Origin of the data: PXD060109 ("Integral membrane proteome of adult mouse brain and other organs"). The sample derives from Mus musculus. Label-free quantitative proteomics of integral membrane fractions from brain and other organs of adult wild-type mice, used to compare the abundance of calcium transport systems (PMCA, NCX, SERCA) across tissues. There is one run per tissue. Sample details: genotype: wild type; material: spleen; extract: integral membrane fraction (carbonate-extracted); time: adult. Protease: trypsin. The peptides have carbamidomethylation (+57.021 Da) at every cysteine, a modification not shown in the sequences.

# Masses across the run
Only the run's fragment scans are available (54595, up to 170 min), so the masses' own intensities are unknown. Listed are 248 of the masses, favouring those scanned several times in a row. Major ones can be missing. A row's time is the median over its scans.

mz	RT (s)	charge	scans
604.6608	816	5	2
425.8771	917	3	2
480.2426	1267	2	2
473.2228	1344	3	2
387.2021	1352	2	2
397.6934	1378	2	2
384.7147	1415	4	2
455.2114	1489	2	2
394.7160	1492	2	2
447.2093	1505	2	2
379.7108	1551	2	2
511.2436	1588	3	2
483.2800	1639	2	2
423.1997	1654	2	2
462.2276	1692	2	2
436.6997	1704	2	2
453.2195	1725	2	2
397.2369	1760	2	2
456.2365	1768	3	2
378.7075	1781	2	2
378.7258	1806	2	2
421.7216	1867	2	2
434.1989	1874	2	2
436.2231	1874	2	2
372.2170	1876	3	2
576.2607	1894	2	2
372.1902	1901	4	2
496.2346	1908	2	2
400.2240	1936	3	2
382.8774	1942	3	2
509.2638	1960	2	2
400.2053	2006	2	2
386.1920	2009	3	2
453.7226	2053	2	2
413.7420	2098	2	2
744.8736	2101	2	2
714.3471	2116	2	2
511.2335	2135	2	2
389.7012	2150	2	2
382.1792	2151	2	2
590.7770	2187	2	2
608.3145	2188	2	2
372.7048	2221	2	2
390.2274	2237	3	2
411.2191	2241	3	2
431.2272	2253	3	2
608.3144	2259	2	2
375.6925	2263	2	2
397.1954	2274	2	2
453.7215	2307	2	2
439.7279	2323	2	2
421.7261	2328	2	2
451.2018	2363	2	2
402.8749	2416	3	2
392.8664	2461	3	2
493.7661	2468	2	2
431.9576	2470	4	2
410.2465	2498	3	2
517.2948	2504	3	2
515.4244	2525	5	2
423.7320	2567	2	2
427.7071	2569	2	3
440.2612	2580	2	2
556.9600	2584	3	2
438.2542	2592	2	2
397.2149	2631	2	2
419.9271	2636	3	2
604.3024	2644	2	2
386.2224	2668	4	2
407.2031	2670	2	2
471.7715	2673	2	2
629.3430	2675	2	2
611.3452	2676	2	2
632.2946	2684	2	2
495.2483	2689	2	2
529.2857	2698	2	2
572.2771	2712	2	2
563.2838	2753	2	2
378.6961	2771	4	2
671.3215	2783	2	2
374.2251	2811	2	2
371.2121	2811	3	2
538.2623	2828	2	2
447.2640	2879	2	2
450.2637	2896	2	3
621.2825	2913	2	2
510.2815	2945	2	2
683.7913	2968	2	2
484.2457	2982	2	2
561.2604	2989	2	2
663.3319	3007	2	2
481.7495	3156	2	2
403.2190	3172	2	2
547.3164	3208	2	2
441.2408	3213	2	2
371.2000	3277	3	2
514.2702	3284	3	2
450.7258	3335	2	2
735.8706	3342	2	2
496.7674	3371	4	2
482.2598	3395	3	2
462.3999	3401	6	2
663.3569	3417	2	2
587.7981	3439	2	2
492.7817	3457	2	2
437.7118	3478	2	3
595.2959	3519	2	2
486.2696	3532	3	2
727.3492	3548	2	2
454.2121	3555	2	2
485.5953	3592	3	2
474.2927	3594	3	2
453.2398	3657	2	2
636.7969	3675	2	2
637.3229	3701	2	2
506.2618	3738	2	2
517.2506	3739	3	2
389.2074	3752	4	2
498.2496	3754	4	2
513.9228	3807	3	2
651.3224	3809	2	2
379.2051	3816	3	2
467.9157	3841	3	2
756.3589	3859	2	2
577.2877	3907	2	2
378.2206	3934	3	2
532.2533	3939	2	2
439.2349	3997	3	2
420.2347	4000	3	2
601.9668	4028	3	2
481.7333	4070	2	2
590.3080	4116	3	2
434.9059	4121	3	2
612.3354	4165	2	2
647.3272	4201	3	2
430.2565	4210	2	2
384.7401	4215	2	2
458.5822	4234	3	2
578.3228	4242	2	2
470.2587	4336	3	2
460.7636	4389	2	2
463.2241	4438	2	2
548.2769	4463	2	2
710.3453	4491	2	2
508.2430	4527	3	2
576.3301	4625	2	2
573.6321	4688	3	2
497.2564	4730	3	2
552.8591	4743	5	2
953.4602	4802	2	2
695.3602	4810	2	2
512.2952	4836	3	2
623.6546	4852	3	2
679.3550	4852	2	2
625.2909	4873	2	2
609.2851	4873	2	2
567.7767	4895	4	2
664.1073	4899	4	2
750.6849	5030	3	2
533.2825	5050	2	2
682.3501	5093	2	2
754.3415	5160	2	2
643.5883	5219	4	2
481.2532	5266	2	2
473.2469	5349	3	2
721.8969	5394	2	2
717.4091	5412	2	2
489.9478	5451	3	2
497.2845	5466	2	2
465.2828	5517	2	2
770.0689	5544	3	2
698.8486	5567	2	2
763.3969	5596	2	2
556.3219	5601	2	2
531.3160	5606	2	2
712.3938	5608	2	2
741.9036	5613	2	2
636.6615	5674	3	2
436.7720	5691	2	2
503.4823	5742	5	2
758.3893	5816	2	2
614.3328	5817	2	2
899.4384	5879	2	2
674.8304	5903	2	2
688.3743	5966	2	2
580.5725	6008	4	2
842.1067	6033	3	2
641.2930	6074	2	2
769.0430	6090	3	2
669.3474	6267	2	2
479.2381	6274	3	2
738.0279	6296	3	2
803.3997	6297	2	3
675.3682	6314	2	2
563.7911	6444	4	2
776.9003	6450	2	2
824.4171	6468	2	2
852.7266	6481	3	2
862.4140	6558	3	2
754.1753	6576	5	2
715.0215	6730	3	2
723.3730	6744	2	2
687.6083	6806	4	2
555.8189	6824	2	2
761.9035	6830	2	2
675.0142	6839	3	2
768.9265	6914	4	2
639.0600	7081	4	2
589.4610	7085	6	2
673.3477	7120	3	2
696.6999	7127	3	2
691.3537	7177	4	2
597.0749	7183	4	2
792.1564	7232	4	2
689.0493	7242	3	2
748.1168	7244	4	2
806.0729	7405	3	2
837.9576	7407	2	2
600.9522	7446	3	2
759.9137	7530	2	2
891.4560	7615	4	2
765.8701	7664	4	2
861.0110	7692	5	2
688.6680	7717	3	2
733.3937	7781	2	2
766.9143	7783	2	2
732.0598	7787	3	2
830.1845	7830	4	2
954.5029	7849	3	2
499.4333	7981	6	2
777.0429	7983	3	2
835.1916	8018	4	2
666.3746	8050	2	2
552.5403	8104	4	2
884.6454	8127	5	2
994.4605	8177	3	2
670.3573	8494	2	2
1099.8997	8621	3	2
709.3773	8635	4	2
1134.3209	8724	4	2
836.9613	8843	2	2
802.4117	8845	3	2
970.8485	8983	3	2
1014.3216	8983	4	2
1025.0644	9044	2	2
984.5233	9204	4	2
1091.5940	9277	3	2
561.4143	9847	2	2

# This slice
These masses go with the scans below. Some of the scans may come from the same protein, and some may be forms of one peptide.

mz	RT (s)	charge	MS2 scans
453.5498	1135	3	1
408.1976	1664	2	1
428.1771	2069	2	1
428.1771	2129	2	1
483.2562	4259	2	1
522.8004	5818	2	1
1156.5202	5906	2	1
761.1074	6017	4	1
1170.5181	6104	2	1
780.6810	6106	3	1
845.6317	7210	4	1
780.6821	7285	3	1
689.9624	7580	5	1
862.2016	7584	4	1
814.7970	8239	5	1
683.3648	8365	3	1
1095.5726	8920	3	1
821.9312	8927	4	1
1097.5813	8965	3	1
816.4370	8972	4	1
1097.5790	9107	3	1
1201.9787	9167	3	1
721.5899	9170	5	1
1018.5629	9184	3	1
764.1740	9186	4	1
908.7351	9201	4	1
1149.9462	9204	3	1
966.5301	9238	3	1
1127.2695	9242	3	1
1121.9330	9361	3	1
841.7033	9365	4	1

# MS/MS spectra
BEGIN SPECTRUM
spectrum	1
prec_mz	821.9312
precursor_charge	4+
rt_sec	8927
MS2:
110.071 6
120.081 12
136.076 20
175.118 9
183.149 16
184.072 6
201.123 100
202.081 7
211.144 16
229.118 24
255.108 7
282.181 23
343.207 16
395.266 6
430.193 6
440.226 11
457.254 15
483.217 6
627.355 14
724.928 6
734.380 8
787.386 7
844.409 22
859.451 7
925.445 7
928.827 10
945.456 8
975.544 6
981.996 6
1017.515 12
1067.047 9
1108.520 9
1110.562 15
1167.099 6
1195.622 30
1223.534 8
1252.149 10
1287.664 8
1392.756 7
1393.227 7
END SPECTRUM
Peak annotations:
175.118  y_1+ +R
343.207  y_3+ +PA
457.254  y_4+ +N
627.355  y_6+ +GI
787.386  y_7+ +C
844.409  y_8+ +G
945.456  y_9+ +T
1108.520  y_10+ +Y
925.445  y_17++
981.996  y_18++ +L
1017.515  y_19++ +A
1067.047  y_20++ +V
1110.562  y_21++ +S
1167.099  y_22++ +L
1195.622  y_23++ +G
1252.149  y_24++ +I
1287.664  y_25++ +A
1392.756  y_27++ +PL
928.827  y_27+++
229.118  b_2+ +DL
430.193  b_5+ +GGS
440.226  y_4-NH3+
483.217  b_6-H2O+
201.123  a_2+
183.149  internal-PL-CO
184.072  internal-GGS-H2O
202.081  internal-GGS
211.144  internal-PL
282.181  internal-APL
395.266  internal-PLAI
110.071  H immonium
136.076  Y immonium
Sequence: DLGGSAPLAIGLSVALGHLLAIDYTGCGINPAR with a sodium ion in place of a proton (+21.982 Da) (unlocalised) (90%)

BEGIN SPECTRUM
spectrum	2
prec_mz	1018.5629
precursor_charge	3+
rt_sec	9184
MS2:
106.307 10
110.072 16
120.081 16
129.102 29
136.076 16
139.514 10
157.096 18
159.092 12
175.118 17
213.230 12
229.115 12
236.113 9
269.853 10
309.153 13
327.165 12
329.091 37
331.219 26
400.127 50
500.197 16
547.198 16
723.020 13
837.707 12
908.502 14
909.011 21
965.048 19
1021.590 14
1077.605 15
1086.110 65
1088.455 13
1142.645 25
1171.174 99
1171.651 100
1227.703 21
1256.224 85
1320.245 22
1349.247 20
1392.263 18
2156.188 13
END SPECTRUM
Peak annotations:
175.118  y_1+ +R
331.219  y_2+ +R
908.502  y_16++
965.048  y_17++ +I
1021.590  y_18++ +I
1086.110  y_19++ +E
1142.645  y_20++ +I
1171.174  y_21++ +G
1227.703  y_22++ +L
1256.224  y_23++ +G
1320.245  y_24++ +Q
1392.263  y_26++ +SG
157.096  b_2+ +GV
1077.605  y_19-NH3++
129.102  a_2+
909.011  y_16++ 13C
Sequence: GVNSGQGLGIEIIGTLQLVLCVLATTDRR (90%)

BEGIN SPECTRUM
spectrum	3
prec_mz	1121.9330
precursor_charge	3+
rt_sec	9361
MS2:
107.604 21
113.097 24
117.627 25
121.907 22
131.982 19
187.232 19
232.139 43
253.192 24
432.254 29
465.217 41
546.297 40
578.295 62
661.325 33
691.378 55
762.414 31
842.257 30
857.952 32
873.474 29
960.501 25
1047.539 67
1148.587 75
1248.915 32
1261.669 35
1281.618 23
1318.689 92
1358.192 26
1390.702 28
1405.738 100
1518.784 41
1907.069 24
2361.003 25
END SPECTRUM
Peak annotations:
232.139  y_2+ +GR
432.254  y_4+ +SL
546.297  y_5+ +N
661.325  y_6+ +D
873.474  y_8+ +LV
960.501  y_9+ +S
1047.539  y_10+ +S
1148.587  y_11+ +T
1261.669  y_12+ +I
1318.689  y_13+ +G
1405.738  y_14+ +S
1518.784  y_15+ +L
465.217  b_4+
578.295  b_5+ +I
691.378  b_6+ +I
762.414  b_7+ +A
1390.702  b_13+
Sequence: AVMYIIAQCVGAIVATAILSGITSSLVDNSLGR (99%)

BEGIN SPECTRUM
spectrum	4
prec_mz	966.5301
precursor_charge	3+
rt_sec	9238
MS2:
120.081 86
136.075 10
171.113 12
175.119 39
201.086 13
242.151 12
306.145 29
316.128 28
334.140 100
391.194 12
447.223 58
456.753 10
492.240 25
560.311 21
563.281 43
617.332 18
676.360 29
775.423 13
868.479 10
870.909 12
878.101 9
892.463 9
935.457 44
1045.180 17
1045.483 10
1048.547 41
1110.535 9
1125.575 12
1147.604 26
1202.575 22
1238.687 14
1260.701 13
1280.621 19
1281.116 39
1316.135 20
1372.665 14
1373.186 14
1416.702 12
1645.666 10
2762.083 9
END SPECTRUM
Peak annotations:
175.119  y_1+ +R
391.194  y_3+ +TD
492.240  y_4+ +T
563.281  y_5+ +A
676.360  y_6+ +L
775.423  y_7+ +V
935.457  y_8+ +C
1048.547  y_9+ +L
1147.604  y_10+ +V
1260.701  y_11+ +L
1125.575  b_12+
1238.687  b_13+ +I
Sequence: GVNSGQGLGIEIIGTLQLVLCVLATTDR (90%)

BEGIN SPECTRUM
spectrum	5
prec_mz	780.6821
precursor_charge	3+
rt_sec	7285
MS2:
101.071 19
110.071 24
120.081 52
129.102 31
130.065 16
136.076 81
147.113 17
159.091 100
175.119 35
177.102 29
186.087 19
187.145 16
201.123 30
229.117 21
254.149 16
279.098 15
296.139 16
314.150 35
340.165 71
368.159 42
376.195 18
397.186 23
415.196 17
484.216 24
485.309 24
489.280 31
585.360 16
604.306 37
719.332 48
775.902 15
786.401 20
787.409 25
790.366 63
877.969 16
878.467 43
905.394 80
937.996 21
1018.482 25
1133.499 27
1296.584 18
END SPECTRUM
Peak annotations:
175.119  y_1+ +R
376.195  y_3+ +NS
489.280  y_4+ +I
604.306  y_5+ +D
719.332  y_6+ +D
790.366  y_7+ +A
905.394  y_8+ +D
1018.482  y_9+ +L
1133.499  y_10+ +D
1296.584  y_11+ +Y
314.150  b_2+ +(fo)-VW
415.196  b_3+ +T
296.139  b_2-H2O+
397.186  b_3-H2O+
484.216  b_4-H2O+
186.087  internal-GQ
201.123  internal-VE-CO
229.117  internal-VE
279.098  internal-YD
101.071  Q immonium
136.076  Y immonium
159.091  W immonium
Sequence: (fo)-VWTSGQVEEYDLDADDINSR (85%)

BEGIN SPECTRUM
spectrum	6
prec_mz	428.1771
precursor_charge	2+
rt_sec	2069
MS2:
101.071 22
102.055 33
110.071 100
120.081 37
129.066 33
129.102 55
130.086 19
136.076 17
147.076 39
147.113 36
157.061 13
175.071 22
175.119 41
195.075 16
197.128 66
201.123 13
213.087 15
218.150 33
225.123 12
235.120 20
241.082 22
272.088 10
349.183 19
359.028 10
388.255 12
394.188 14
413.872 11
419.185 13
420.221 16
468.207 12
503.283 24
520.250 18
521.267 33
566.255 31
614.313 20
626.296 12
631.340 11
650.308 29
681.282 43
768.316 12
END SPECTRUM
Peak annotations:
175.119  y_1+ +R
419.185  y_3+ +T(fo)D
566.255  y_4+ +F
681.282  y_5+ +D
768.316  y_6+ +S
175.071  b_2+ +SS
157.061  b_2-H2O+
272.088  b_3-H2O+
147.076  a_2+
120.081  F immonium
Sequence: SSDFT(fo)DR (90%)

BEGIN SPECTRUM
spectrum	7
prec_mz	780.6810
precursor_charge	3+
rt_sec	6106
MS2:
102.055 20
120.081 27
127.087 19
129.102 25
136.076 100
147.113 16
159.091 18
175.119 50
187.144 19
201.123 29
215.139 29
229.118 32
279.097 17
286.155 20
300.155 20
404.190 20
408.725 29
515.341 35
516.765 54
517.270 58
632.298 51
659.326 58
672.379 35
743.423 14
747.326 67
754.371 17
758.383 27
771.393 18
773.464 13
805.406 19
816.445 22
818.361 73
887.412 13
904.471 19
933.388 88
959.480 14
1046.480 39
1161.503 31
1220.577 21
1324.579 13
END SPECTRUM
Peak annotations:
175.119  y_1+ +R
404.190  y_3+ +NS(fo)
517.270  y_4+ +I
632.298  y_5+ +D
747.326  y_6+ +D
818.361  y_7+ +A
933.388  y_8+ +D
1046.480  y_9+ +L
1161.503  y_10+ +D
1324.579  y_11+ +Y
286.155  b_2+ +VW
659.326  b_6+
758.383  b_7+ +V
887.412  b_8+ +E
201.123  internal-VE-CO
229.118  internal-VE
279.097  internal-YD
300.155  internal-LDA
102.055  E immonium
136.076  Y immonium
159.091  W immonium
Sequence: VWTSGQVEEYDLDADDINS(fo)R (85%)

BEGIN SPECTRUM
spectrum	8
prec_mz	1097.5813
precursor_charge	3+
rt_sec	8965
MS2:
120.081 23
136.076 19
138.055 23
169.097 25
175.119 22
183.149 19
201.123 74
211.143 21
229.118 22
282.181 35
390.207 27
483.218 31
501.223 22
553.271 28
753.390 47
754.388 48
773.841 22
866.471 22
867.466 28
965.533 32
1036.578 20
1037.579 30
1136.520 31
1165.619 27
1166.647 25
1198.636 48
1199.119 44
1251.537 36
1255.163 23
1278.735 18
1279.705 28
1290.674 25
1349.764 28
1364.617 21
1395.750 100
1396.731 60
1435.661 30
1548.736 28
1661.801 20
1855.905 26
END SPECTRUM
Peak annotations:
175.119  y_1+ +R
1136.520  y_10+
1251.537  y_11+ +D
1364.617  y_12+ +I
1435.661  y_13+ +A
1548.736  y_14+ +L
1661.801  y_15+ +L
1855.905  y_17+ +GH
1198.636  y_23++
1255.163  y_24++ +I
1290.674  y_25++ +A
1395.750  y_27++ +PL
229.118  b_2+ +DL
501.223  b_6+
483.218  b_6-H2O+
201.123  a_2+
169.097  internal-AP
183.149  internal-PL-CO
211.143  internal-PL
282.181  internal-APL
136.076  Y immonium
Sequence: DLGGSAPLAIGLSVALGHLLAIDYT(fo)GCGINPAR (35%)

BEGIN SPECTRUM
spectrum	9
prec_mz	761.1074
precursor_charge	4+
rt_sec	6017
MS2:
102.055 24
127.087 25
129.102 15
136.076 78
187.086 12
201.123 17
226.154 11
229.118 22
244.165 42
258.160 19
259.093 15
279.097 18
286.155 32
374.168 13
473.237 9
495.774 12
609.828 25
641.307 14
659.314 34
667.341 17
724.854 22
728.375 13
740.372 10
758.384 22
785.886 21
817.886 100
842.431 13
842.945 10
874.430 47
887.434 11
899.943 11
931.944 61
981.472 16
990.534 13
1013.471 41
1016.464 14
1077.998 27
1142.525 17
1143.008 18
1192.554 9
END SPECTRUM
Compared with scan 7, the neutral mass is about 701.38 Da heavier. Recurring here: that scan's b_2+, b_6+ and b_7+.
Peak annotations:
244.165  y_2+ +PK
990.534  y_8+
495.774  y_8++
609.828  y_10++ +IN(deam)
667.341  y_11++ +D
724.854  y_12++ +D
817.886  y_14++ +DA
874.430  y_15++ +L
931.944  y_16++ +D
1013.471  y_17++ +Y
1077.998  y_18++ +E
1142.525  y_19++ +E
286.155  b_2+ +VW
659.314  b_6+
758.384  b_7+ +V
1016.464  b_9+ +EE
129.102  y_1-H2O+
226.154  y_2-H2O+
785.886  y_14-CH4SO++
842.431  y_15-CH4SO++
899.943  y_16-CH4SO++
981.472  y_17-CH4SO++
641.307  b_6-H2O+
740.372  b_7-H2O+
258.160  a_2+
201.123  internal-VE-CO
229.118  internal-VE
259.093  internal-EE
279.097  internal-YD
374.168  internal-TSGQ
102.055  E immonium
136.076  Y immonium
Sequence: VWTSGQVEEYDLDADDIN(deam)SRVEM(ox)KPK (98%)

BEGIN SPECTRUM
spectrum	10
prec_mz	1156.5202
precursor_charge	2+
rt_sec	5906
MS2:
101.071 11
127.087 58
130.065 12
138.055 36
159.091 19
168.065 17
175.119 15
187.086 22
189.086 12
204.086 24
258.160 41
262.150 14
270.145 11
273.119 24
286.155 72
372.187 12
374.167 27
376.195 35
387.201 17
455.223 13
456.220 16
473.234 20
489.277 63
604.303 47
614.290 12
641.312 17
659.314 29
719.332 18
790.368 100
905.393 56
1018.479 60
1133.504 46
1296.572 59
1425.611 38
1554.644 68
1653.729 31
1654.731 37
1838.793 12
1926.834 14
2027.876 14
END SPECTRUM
Compared with scan 7, the neutral mass is about 28.00 Da lighter. Recurring here: scan 7's b_2+, b_6+ and y_1+. Shifted by that mass: that scan's y_3+ to 376.195, y_4+ to 489.277, y_5+ to 604.303, y_6+ to 719.332, y_7+ to 790.368.
Peak annotations:
175.119  y_1+ +R
262.150  y_2+ +S
376.195  y_3+ +N
489.277  y_4+ +I
604.303  y_5+ +D
719.332  y_6+ +D
790.368  y_7+ +A
905.393  y_8+ +D
1018.479  y_9+ +L
1133.504  y_10+ +D
1296.572  y_11+ +Y
1425.611  y_12+ +E
1554.644  y_13+ +E
1653.729  y_14+ +V
1838.793  y_16+ +GQ
286.155  b_2+ +VW
387.201  b_3+ +T
659.314  b_6+ +SGQ
456.220  b_4-H2O+
258.160  a_2+
189.086  internal-TS
273.119  internal-SGQ
372.187  internal-SGQV
374.167  internal-TSGQ
101.071  Q immonium
159.091  W immonium
1654.731  y_14+ 13C
Sequence: VWTSGQVEEYDLDADDINSR (99%)

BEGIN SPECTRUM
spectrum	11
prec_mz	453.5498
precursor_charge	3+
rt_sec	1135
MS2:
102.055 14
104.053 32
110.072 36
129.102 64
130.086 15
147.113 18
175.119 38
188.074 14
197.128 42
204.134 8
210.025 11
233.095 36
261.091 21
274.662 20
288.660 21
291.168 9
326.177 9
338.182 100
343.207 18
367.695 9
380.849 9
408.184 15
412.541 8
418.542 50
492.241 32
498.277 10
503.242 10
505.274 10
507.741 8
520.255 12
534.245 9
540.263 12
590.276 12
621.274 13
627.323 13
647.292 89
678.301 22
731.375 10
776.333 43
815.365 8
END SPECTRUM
Peak annotations: nothing assigned
Sequence: no peptide assigned
Several fragments fit a peptide of similar m/z: MEGSCPAR [z=2] - y_1+ 175.119, b_2+ 261.091, y_3+ 343.207, y_4+ 503.242, y_5+ 590.276, y_6+ 647.292, y_7+ 776.333

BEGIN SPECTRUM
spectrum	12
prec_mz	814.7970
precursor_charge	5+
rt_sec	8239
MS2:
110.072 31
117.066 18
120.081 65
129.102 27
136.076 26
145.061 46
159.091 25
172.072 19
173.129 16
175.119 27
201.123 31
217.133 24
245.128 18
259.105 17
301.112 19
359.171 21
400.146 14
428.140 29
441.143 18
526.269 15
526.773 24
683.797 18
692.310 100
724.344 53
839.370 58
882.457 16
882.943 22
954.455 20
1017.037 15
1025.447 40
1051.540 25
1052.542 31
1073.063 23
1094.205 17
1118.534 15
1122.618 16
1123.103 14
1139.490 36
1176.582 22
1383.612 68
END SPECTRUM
Peak annotations: nothing assigned
Sequence: not identified

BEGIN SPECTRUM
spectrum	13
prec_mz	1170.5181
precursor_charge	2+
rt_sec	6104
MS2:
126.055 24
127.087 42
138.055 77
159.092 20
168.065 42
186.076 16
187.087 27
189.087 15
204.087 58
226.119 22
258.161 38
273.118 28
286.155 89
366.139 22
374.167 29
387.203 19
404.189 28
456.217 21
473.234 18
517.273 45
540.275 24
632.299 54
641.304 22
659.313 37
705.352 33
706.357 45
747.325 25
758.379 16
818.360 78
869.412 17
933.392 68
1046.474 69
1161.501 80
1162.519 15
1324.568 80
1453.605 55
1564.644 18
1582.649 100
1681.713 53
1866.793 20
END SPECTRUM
The same neutral mass as scan 7, in a different charge state and at about the same time. Shared peaks include that scan's y_4+, y_5+, y_6+, y_7+, y_8+, y_9+, y_10+ and y_11+.
Peak annotations:
404.189  y_3+ +NS(fo)R
517.273  y_4+ +I
632.299  y_5+ +D
747.325  y_6+ +D
818.360  y_7+ +A
933.392  y_8+ +D
1046.474  y_9+ +L
1161.501  y_10+ +D
1324.568  y_11+ +Y
1453.605  y_12+ +E
1582.649  y_13+ +E
1681.713  y_14+ +V
1866.793  y_16+ +GQ
286.155  b_2+ +VW
387.203  b_3+ +T
659.313  b_6+ +SGQ
758.379  b_7+ +V
273.118  y_2-NH3+
1564.644  y_13-H2O+
641.304  b_6-H2O+
869.412  b_8-H2O+
258.161  a_2+
189.087  internal-TS
374.167  internal-TSGQ
159.092  W immonium
Sequence: VWTSGQVEEYDLDADDINS(fo)R (85%)

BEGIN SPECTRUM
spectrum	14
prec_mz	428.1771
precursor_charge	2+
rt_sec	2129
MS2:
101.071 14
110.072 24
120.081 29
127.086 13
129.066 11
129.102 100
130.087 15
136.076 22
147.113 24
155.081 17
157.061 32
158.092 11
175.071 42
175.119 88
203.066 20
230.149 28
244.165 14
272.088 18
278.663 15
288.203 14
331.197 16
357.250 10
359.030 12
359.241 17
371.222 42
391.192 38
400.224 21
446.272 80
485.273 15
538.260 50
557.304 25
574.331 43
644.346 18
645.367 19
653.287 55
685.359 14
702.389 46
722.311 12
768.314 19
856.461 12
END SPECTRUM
Peak annotations:
175.119  y_1+ +R
391.192  y_3+ +TD
538.260  y_4+ +F
653.287  y_5+ +D
768.314  y_6+ +S(fo)
203.066  b_2+ +SS(fo)
158.092  y_1-NH3+
175.071  a_2+
120.081  F immonium
Sequence: SS(fo)DFTDR (50%); else S(fo)SDFTDR (20%); else (fo)-SSDFTDR (20%)
Positional isomers that this scan does not fully resolve.

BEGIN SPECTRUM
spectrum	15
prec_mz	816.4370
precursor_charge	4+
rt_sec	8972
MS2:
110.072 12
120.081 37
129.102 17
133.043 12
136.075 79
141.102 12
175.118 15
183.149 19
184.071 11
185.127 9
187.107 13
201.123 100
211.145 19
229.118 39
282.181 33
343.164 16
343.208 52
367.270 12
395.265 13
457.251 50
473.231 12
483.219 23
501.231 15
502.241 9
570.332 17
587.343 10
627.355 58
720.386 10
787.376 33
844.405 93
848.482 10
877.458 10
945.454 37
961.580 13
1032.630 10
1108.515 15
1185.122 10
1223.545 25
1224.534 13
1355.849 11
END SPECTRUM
Relative to scan 1, the neutral mass is about 21.98 Da lighter. The peaks in common include scan 1's b_2+, y_1+, y_3+, y_4+, y_6+, y_8+, y_9+ and y_10+.
Peak annotations:
175.118  y_1+ +R
343.208  y_3+ +PA
457.251  y_4+ +N
570.332  y_5+ +I
627.355  y_6+ +G
844.405  y_8+ +GC
945.454  y_9+ +T
473.231  y_9++
1108.515  y_10+ +Y
1223.545  y_11+ +D
229.118  b_2+ +DL
343.164  b_4+ +GG
501.231  b_6+ +SA
483.219  b_6-H2O+
201.123  a_2+
183.149  internal-PL-CO
185.127  internal-LA
187.107  internal-SV
211.145  internal-PL
282.181  internal-APL
395.265  internal-PLAI
110.072  H immonium
133.043  C(cam) immonium
136.075  Y immonium
Sequence: DLGGSAPLAIGLSVALGHLLAIDYTGCGINPAR (90%)

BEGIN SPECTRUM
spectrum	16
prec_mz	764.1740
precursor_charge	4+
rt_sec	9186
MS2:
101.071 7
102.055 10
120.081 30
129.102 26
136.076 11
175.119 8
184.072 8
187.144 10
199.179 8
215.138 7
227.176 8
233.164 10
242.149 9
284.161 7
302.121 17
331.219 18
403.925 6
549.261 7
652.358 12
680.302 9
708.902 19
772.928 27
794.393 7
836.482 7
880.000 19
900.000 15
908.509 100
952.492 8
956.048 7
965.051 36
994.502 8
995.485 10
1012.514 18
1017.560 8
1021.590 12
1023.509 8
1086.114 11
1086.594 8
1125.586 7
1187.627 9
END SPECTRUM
Same neutral mass as scan 2, at another charge and at about the same time. Shared peaks include that scan's y_1+, y_2+, y_16++, y_17++, y_18++ and y_19++.
Peak annotations:
175.119  y_1+ +R
331.219  y_2+ +R
652.358  y_11++
708.902  y_12++ +L
772.928  y_13++ +Q
880.000  y_15++ +TL
908.509  y_16++ +G
965.051  y_17++ +I
1021.590  y_18++ +I
1086.114  y_19++ +E
1012.514  b_11+
1125.586  b_12+ +I
1187.627  y_10-NH3+
900.000  y_16-NH3++
956.048  y_17-H2O++
994.502  b_11-H2O+
995.485  b_11-NH3+
129.102  a_2+
187.144  internal-TL-CO
199.179  internal-II-CO
215.138  internal-TL
227.176  internal-II
242.149  internal-LQ
101.071  Q immonium
102.055  E immonium
Sequence: GVNSGQGLGIEIIGTLQLVLCVLATTDRR (90%)

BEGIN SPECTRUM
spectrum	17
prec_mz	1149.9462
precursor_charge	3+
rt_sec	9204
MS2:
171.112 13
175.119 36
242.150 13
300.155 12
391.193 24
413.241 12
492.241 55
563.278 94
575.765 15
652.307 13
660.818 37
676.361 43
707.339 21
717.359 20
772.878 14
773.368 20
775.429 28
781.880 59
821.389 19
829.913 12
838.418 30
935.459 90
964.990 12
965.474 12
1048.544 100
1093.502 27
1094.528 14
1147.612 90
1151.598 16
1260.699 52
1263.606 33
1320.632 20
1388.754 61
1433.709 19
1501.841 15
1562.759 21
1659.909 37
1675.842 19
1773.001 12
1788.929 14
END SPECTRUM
Against scan 4, this peptide measures about 550.25 Da heavier. The peaks in common include that scan's y_4+, y_5+, y_6+, y_7+, y_8+, y_9+, y_10+ and y_11+. Shifted by that mass: that scan's b_12+ to 1675.842 (b_17+ here), b_13+ to 1788.929 (b_18+ here).
Peak annotations:
175.119  y_1+ +R
391.193  y_3+ +TD
492.241  y_4+ +T
563.278  y_5+ +A
676.361  y_6+ +L
775.429  y_7+ +V
935.459  y_8+ +C
1048.544  y_9+ +L
1147.612  y_10+ +V
1260.699  y_11+ +L
1388.754  y_12+ +Q
1501.841  y_13+ +L
1659.909  y_15+ +GT
1773.001  y_16+ +I
821.389  b_8+
1093.502  b_11+ +SGQ
575.765  b_12++ +G
1263.606  b_13+ +L
1320.632  b_14+ +G
660.818  b_14++
1433.709  b_15+ +I
717.359  b_15++
1562.759  b_16+ +E
781.880  b_16++
1675.842  b_17+ +I
838.418  b_17++
1788.929  b_18+ +I
652.307  b_14-NH3++
772.878  b_16-H2O++
773.368  b_16-NH3++
829.913  b_17-NH3++
964.990  b_20-H2O++
171.112  internal-GL
242.150  internal-LQ
300.155  internal-DLA
413.241  internal-LGIE
Sequence: NDLAHGVNSGQGLGIEIIGTLQLVLCVLATTDR (99%)

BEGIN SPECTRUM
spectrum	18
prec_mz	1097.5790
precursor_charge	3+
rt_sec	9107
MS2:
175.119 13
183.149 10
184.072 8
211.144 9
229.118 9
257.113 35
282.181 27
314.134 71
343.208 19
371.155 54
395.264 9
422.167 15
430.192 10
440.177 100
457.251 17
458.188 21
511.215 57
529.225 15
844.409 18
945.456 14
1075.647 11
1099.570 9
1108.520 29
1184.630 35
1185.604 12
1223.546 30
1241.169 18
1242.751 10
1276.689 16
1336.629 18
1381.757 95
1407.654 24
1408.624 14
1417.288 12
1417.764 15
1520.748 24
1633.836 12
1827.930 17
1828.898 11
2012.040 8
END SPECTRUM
Relative to scan 15, the neutral mass is about 28.00 Da heavier. Shared peaks include that scan's y_1+, y_3+, y_4+, y_8+, y_9+, y_10+ and y_11+. Moved by the same mass: scan 15's b_2+ to 257.113, b_4+ to 371.155, b_6+ to 529.225.
Peak annotations:
175.119  y_1+ +R
343.208  y_3+ +PA
457.251  y_4+ +N
844.409  y_8+
945.456  y_9+ +T
1108.520  y_10+ +Y
1223.546  y_11+ +D
1336.629  y_12+ +I
1520.748  y_14+ +LA
1633.836  y_15+ +L
1827.930  y_17+ +GH
2012.040  y_19+ +AL
1099.570  y_21++ +SV
1184.630  y_23++ +GL
1241.169  y_24++ +I
1276.689  y_25++ +A
1381.757  y_27++ +PL
257.113  b_2+ +(fo)-DL
314.134  b_3+ +G
371.155  b_4+ +G
458.188  b_5+ +S
529.225  b_6+ +A
440.177  b_5-H2O+
511.215  b_6-H2O+
229.118  a_2+
430.192  a_5+
183.149  internal-PL-CO
211.144  internal-PL
282.181  internal-APL
395.264  internal-PLAI
Sequence: (fo)-DLGGSAPLAIGLSVALGHLLAIDYTGCGINPAR (90%)

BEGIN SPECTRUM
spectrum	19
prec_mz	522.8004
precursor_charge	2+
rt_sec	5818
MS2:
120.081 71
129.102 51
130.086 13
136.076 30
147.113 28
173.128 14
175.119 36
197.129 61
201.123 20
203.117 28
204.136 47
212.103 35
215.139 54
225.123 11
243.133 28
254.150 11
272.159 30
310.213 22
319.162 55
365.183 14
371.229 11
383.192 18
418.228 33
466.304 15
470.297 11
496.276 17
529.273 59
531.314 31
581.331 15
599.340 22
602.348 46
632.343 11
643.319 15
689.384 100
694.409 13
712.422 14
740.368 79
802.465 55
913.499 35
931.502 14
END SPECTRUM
Peak annotations:
147.113  y_1+ +K
689.384  y_6+
802.465  y_7+ +I
931.502  y_8+ +E
243.133  b_2+ +LE
599.340  b_5+ +IKD
129.102  y_1-H2O+
130.086  y_1-NH3+
201.123  y_2-NH3+
913.499  y_8-H2O+
225.123  b_2-H2O+
466.304  b_4-H2O+
581.331  b_5-H2O+
215.139  a_2+
Sequence: LEIKDDLAK (75%); else LEIGAVEVSK (20%)
More than one sequence is compatible with the scan.
Probable co-eluting peptide: ELKIDIIPNPQER [z=3] - y_1+ 175.119, b_3+ 371.229, y_4+ 529.273, y_5+ 643.319, b_6+ 712.422, y_6+ 740.368

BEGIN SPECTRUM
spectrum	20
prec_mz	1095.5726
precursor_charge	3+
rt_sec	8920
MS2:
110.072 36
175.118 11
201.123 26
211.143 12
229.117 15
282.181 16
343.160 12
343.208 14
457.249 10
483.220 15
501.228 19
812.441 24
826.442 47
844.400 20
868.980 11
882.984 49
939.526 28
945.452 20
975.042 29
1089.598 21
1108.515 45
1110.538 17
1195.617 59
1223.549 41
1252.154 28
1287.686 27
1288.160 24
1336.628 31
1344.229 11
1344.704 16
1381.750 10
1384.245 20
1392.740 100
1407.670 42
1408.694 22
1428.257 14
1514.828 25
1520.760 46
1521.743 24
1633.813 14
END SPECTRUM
Same neutral mass and time as scan 1, whose y_8+, y_9+, y_10+, y_21++, y_23++, y_24++, y_25++ and y_27++ recur. So it is probably the same peptide, though this scan can't settle it alone.
Peak annotations: nothing assigned
Sequence: no confident match

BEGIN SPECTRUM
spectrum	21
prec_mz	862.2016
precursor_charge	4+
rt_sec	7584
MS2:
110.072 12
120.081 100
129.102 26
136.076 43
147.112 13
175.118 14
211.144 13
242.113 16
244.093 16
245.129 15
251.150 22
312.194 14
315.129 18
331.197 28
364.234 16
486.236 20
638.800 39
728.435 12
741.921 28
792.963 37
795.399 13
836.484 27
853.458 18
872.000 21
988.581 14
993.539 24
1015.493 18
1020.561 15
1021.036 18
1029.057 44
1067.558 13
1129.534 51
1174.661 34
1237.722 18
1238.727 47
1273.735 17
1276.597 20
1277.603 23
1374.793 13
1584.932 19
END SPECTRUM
Peak annotations:
147.112  y_1+ +K
988.581  y_8+
1174.661  y_10+ +SV
1273.735  y_11+ +V
1374.793  y_12+ +T
1584.932  y_14+ +PL
792.963  y_14++
836.484  y_15++ +S
872.000  y_16++ +A
993.539  y_18++ +NE
1029.057  y_19++ +A
251.150  b_2+ +LH
364.234  b_3+ +L
795.399  b_7+
1015.493  b_9+ +YG
1129.534  b_10+ +N
1276.597  b_11+ +F
638.800  b_11++
129.102  y_1-H2O+
1020.561  y_19-NH3++
211.144  internal-PL
244.093  internal-NE
312.194  internal-PLT
315.129  internal-ANE
110.072  H immonium
120.081  F immonium
136.076  Y immonium
1277.603  b_11+ 13C
Sequence: LHLQSTDYGNFLANEASPLTVSVIDDKLKEK (99%)

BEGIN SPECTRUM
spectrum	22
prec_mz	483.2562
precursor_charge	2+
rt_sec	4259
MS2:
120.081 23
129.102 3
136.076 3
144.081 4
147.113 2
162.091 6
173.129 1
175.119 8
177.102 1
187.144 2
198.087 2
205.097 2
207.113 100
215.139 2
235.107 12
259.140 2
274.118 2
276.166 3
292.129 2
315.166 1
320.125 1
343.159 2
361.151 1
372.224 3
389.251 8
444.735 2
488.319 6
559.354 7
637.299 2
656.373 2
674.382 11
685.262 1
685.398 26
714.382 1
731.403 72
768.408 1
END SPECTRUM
Peak annotations:
175.119  y_1+ +R
276.166  y_2+ +T
389.251  y_3+ +L
488.319  y_4+ +V
559.354  y_5+ +A
674.382  y_6+ +S(fo)
731.403  y_7+ +G
235.107  b_2+ +SF
292.129  b_3+ +G
259.140  y_2-NH3+
372.224  y_3-NH3+
656.373  y_6-H2O+
714.382  y_7-NH3+
274.118  b_3-H2O+
207.113  a_2+
177.102  internal-FG-CO
187.144  internal-LT-CO
205.097  internal-FG
215.139  internal-LT
320.125  internal-FGS(fo)
343.159  internal-GS(fo)AV
120.081  F immonium
Sequence: SFGS(fo)AVLTR (90%)

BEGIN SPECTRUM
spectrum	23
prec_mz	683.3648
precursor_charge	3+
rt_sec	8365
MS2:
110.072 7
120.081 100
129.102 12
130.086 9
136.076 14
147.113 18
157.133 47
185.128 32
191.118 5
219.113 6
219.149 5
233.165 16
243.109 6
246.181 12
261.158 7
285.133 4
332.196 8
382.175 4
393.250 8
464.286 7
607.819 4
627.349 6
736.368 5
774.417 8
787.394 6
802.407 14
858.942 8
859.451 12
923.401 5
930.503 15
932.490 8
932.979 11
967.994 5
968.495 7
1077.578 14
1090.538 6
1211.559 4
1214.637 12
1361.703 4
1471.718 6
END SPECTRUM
Peak annotations:
147.113  y_1+ +K
246.181  y_2+ +V
393.250  y_3+ +F
464.286  y_4+ +A
627.349  y_5+ +Y
774.417  y_6+ +F
930.503  y_8+ +GV
1077.578  y_9+ +F
1214.637  y_10+ +H
607.819  y_10++
1361.703  y_11+ +F
802.407  y_13++ +NQ
858.942  y_14++ +L
932.490  y_15++ +F
967.994  y_16++ +A
185.128  b_2+ +LA
332.196  b_3+ +F
129.102  y_1-H2O+
130.086  y_1-NH3+
157.133  a_2+
191.118  internal-AF-CO
219.113  internal-AF
233.165  internal-FL-CO
243.109  internal-NQ
261.158  internal-FL
285.133  internal-FH
382.175  internal-FYA
110.072  H immonium
120.081  F immonium
136.076  Y immonium
859.451  y_14++ 13C
968.495  y_16++ 13C
Sequence: LAFLNQFHFGVFYAFVK (99%)

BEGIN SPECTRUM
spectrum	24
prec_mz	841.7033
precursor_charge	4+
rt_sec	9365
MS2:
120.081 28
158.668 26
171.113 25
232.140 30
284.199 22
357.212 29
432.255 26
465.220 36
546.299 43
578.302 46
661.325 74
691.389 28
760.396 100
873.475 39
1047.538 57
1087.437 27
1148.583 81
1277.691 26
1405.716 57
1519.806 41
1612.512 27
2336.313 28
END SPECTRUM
The same neutral mass as scan 3, at another charge and at about the same time. Shared peaks include scan 3's y_2+, y_4+, y_5+, y_6+, y_8+, y_10+, y_11+ and y_14+.
Peak annotations:
232.140  y_2+ +GR
432.255  y_4+ +SL
546.299  y_5+ +N
661.325  y_6+ +D
760.396  y_7+ +V
873.475  y_8+ +L
1047.538  y_10+ +SS
1148.583  y_11+ +T
1405.716  y_14+ +SGI
171.113  b_2+ +AV
465.220  b_4+ +MY
578.302  b_5+ +I
691.389  b_6+ +I
284.199  internal-AIV
357.212  internal-ATAI
Sequence: AVMYIIAQCVGAIVATAILSGITSSLVDNSLGR (90%)

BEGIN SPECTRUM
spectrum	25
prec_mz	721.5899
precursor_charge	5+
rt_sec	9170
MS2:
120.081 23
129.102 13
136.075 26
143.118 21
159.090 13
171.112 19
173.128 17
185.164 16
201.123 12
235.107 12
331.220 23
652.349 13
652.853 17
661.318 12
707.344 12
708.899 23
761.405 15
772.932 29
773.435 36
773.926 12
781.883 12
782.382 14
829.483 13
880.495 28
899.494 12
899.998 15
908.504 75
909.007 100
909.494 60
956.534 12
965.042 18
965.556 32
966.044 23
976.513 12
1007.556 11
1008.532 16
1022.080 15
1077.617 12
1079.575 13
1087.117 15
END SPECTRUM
Relative to scan 16, this peptide measures about 550.25 Da heavier. Recurring here: scan 16's y_2+, y_11++, y_12++, y_13++, y_16++ and y_17++.
Peak annotations:
331.220  y_2+ +RR
652.349  y_11++
708.899  y_12++ +L
772.932  y_13++ +Q
829.483  y_14++ +L
908.504  y_16++ +GT
965.042  y_17++ +I
880.495  y_24+++
899.494  y_25+++ +G
707.344  b_7+
781.883  b_16++
899.998  y_16-NH3++
956.534  y_17-NH3++
1077.617  y_19-NH3++
652.853  y_11++ 13C
773.435  y_13++ 13C
782.382  b_16++ 13C
909.007  y_16++ 13C
Sequence: NDLAHGVNSGQGLGIEIIGTLQLVLCVLATTDRR (90%)

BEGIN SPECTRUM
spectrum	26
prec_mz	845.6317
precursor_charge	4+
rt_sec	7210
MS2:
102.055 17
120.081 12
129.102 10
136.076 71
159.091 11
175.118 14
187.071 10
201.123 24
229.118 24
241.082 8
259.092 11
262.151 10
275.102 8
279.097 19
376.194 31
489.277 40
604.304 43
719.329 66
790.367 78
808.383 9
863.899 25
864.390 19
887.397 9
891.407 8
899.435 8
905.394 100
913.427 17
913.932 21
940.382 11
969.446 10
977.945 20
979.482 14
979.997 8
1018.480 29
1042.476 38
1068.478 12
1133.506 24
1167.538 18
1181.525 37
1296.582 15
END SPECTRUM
Compared with scan 10, the neutral mass is about 1067.47 Da heavier. The peaks in common include scan 10's y_3+, y_4+, y_5+, y_6+, y_7+, y_8+, y_9+ and y_10+.
Peak annotations:
175.118  y_1+ +R
262.151  y_2+ +S
376.194  y_3+ +N
489.277  y_4+ +I
604.304  y_5+ +D
719.329  y_6+ +D
790.367  y_7+ +A
905.394  y_8+ +D
1018.480  y_9+ +L
1133.506  y_10+ +D
940.382  b_8+
1068.478  b_9+ +K
1167.538  b_10+ +V
863.899  b_15++
913.427  b_16++ +V
977.945  b_17++ +E
1042.476  b_18++ +E
1181.525  b_20++ +YD
969.446  b_17-NH3++
187.071  internal-DA
201.123  internal-VE-CO
229.118  internal-VE
241.082  internal-EE-H2O
259.092  internal-EE
279.097  internal-YD
102.055  E immonium
120.081  F immonium
136.076  Y immonium
159.091  W immonium
913.932  b_16++ 13C
Sequence: SSDFTDRMKVWTSGQVEEYDLDADDINSR (99%)

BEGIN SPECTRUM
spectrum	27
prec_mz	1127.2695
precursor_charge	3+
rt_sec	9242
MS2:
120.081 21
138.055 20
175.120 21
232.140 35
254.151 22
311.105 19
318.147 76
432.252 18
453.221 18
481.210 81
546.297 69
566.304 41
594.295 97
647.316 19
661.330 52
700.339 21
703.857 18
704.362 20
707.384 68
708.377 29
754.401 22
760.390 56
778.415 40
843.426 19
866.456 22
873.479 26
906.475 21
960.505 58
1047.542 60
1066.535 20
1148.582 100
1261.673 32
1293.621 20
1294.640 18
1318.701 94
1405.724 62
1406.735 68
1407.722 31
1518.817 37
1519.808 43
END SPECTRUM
Compared with scan 24, this peptide measures about 16.00 Da heavier. The peaks in common include that scan's y_4+, y_5+, y_6+, y_7+, y_8+, y_10+, y_11+ and y_14+. Shifted by that mass: scan 24's b_4+ to 481.210, b_5+ to 594.295, b_6+ to 707.384.
Peak annotations:
175.120  y_1+ +R
232.140  y_2+ +G
432.252  y_4+ +SL
546.297  y_5+ +N
661.330  y_6+ +D
760.390  y_7+ +V
873.479  y_8+ +L
960.505  y_9+ +S
1047.542  y_10+ +S
1148.582  y_11+ +T
1261.673  y_12+ +I
1318.701  y_13+ +G
1405.724  y_14+ +S
1518.817  y_15+ +L
318.147  b_3+ +AVM(ox)
481.210  b_4+ +Y
594.295  b_5+ +I
707.384  b_6+ +I
778.415  b_7+ +A
906.475  b_8+ +Q
1293.621  b_12+
1406.735  b_13+ +I
254.151  b_3-CH4SO+
311.105  internal-M(ox)Y
1519.808  y_15+ 13C
Sequence: AVM(ox)YIIAQCVGAIVATAILSGITSSLVDNSLGR (99%)

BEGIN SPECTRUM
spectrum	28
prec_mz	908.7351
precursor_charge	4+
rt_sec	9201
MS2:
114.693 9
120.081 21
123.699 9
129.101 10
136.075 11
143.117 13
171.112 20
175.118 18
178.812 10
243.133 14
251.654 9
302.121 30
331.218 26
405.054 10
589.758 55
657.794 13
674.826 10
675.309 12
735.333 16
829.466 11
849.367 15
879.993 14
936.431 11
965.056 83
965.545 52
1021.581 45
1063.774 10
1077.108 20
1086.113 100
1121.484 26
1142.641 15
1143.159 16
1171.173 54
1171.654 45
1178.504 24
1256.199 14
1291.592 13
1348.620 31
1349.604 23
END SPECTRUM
Peak annotations:
175.118  y_1+ +R
331.218  y_2+ +R
829.466  y_14++
879.993  y_15++ +T
965.056  y_17++ +IG
1021.581  y_18++ +I
1086.113  y_19++ +E
1142.641  y_20++ +I
1171.173  y_21++ +G
1256.199  y_23++ +GL
735.333  b_7+
849.367  b_8+ +N
936.431  b_9+ +S
1121.484  b_11+ +GQ
1178.504  b_12+ +G
589.758  b_12++
1291.592  b_13+ +L
1348.620  b_14+ +G
674.826  b_14++
1077.108  y_19-H2O++
143.117  internal-GL-CO
171.112  internal-GL
243.133  internal-IE
Sequence: (fo)-NDLAHGVNSGQGLGIEIIGTLQLVLCVLATTDRR (30%)

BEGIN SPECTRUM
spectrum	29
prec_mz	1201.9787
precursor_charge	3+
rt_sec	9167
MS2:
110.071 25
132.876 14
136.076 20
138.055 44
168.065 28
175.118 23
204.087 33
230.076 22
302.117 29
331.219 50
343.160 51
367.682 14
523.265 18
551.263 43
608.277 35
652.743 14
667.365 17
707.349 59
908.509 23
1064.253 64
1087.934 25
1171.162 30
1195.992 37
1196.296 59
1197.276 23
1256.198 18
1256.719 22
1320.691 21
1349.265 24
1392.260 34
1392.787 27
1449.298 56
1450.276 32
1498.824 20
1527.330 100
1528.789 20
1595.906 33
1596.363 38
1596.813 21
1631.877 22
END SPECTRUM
The same neutral mass as scan 25, at another charge and at about the same time. Recurring here: that scan's b_7+, y_2+ and y_16++.
Peak annotations:
175.118  y_1+ +R
331.219  y_2+ +R
908.509  y_16++
1171.162  y_21++
1256.198  y_23++ +GL
1392.260  y_26++ +SGQ
1449.298  y_27++ +N
1498.824  y_28++ +V
1527.330  y_29++ +G
230.076  b_2+ +ND
343.160  b_3+ +L
551.263  b_5+ +AH
608.277  b_6+ +G
707.349  b_7+ +V
523.265  a_5+
1195.992  precursor-H2O+++
1196.296  precursor-NH3+++
110.071  H immonium
Sequence: NDLAHGVNSGQGLGIEIIGTLQLVLCVLATTDRR (90%)

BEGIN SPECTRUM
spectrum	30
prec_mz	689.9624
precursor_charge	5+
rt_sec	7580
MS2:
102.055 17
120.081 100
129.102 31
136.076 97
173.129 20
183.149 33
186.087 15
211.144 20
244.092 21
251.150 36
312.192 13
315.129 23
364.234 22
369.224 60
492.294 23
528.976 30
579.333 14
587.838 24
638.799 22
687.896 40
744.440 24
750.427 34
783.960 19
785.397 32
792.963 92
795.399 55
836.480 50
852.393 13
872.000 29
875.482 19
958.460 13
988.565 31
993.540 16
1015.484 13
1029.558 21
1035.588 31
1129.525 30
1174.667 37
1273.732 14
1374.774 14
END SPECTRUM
The same neutral mass as scan 21, at another charge and at about the same time. Recurring here: scan 21's y_8+, y_10+, y_11+, y_12+, y_14++, y_15++, y_16++ and y_18++.
Peak annotations:
875.482  y_7+
988.565  y_8+ +I
1174.667  y_10+ +SV
587.838  y_10++
1273.732  y_11+ +V
1374.774  y_12+ +T
687.896  y_12++
744.440  y_13++ +L
792.963  y_14++ +P
528.976  y_14+++
836.480  y_15++ +S
872.000  y_16++ +A
993.540  y_18++ +NE
251.150  b_2+ +LH
364.234  b_3+ +L
492.294  b_4+ +Q
795.399  b_7+ +STD
958.460  b_8+ +Y
1015.484  b_9+ +G
1129.525  b_10+ +N
638.799  b_11++ +F
852.393  b_15++
129.102  y_1-H2O+
783.960  y_14-H2O++
183.149  internal-PL-CO
186.087  internal-AN
211.144  internal-PL
244.092  internal-NE
312.192  internal-PLT
315.129  internal-ANE
102.055  E immonium
120.081  F immonium
136.076  Y immonium
Sequence: LHLQSTDYGNFLANEASPLTVSVIDDKLKEK (99%)

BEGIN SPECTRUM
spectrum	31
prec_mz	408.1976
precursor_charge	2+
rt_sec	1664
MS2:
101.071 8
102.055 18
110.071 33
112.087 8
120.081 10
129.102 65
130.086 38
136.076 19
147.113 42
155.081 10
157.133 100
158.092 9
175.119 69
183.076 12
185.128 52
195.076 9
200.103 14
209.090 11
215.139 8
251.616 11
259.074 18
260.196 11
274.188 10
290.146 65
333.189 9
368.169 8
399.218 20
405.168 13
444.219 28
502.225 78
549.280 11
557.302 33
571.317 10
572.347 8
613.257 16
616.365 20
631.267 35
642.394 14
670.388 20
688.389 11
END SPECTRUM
Peak annotations:
175.119  y_1+ +R
290.146  y_2+ +D
405.168  y_3+ +D
502.225  y_4+ +P
251.616  y_4++
631.267  y_5+ +E
185.128  b_2+ +AL
158.092  y_1-NH3+
613.257  y_5-H2O+
157.133  a_2+
102.055  E immonium
112.087  R-NH3 immonium
Sequence: ALEPDDR (99%)

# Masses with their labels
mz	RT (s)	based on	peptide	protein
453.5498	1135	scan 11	unknown	-
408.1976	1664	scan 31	ALEPDDR	Clcc1
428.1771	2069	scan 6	SSDFT(fo)DR	Aqp1
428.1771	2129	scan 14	SS(fo)DFTDR (site uncertain)	Aqp1
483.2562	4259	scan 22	SFGS(fo)AVLTR	Aqp1
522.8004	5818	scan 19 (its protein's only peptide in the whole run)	LEIKDDLAK (uncertain)	Samd9l, if the peptide is right (rests on one peptide)
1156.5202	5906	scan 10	VWTSGQVEEYDLDADDINSR	Aqp1
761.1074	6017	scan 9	VWTSGQVEEYDLDADDIN(deam)SRVEM(ox)KPK	Aqp1
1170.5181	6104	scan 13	VWTSGQVEEYDLDADDINS(fo)R	Aqp1
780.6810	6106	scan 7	VWTSGQVEEYDLDADDINS(fo)R	Aqp1
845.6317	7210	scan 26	SSDFTDRMKVWTSGQVEEYDLDADDINSR	Aqp1
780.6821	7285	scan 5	(fo)-VWTSGQVEEYDLDADDINSR	Aqp1
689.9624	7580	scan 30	LHLQSTDYGNFLANEASPLTVSVIDDKLKEK	Atp6v0d1
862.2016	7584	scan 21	LHLQSTDYGNFLANEASPLTVSVIDDKLKEK	Atp6v0d1
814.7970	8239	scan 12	unknown	-
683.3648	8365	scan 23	LAFLNQFHFGVFYAFVK	Atp6v0d1
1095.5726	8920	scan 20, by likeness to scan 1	DLGGSAPLAIGLSVALGHLLAIDYTGCGINPAR with a sodium ion in place of a proton (+21.982 Da) (unlocalised)	Aqp1
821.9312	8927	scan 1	DLGGSAPLAIGLSVALGHLLAIDYTGCGINPAR and a sodium ion in place of a proton (+21.982 Da), position not fixed by the fragments	Aqp1
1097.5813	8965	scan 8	DLGGSAPLAIGLSVALGHLLAIDYT(fo)GCGINPAR (only a guess)	Aqp1, if the peptide is right
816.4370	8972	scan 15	DLGGSAPLAIGLSVALGHLLAIDYTGCGINPAR	Aqp1
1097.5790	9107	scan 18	(fo)-DLGGSAPLAIGLSVALGHLLAIDYTGCGINPAR	Aqp1
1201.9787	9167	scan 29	NDLAHGVNSGQGLGIEIIGTLQLVLCVLATTDRR	Aqp1
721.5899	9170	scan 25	NDLAHGVNSGQGLGIEIIGTLQLVLCVLATTDRR	Aqp1
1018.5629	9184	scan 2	GVNSGQGLGIEIIGTLQLVLCVLATTDRR	Aqp1
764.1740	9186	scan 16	GVNSGQGLGIEIIGTLQLVLCVLATTDRR	Aqp1
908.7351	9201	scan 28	(fo)-NDLAHGVNSGQGLGIEIIGTLQLVLCVLATTDRR (only a guess)	Aqp1, if the peptide is right
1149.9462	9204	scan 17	NDLAHGVNSGQGLGIEIIGTLQLVLCVLATTDR	Aqp1
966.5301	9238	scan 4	GVNSGQGLGIEIIGTLQLVLCVLATTDR	Aqp1
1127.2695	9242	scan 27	AVM(ox)YIIAQCVGAIVATAILSGITSSLVDNSLGR	Aqp1
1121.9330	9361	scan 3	AVMYIIAQCVGAIVATAILSGITSSLVDNSLGR	Aqp1
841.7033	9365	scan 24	AVMYIIAQCVGAIVATAILSGITSSLVDNSLGR	Aqp1

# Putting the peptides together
- Scans 1, 2, 3, 4, 5, 6, 7, 9, 10, 13, 14, 15, 16, 17, 18, 22, 24, 25, 26, 27 and 29: 11 peptides of Aquaporin-1 (Aqp1, Q02013). These scans cover residues 94-160, 163-204 and 235-269 of its 269 residues. Scans 8 and 28 may belong here too.
- Scans 21, 23 and 30: 2 peptides of V-type proton ATPase subunit d 1 (Atp6v0d1, P51863). These scans cover residues 47-77 and 304-320 of its 351 residues.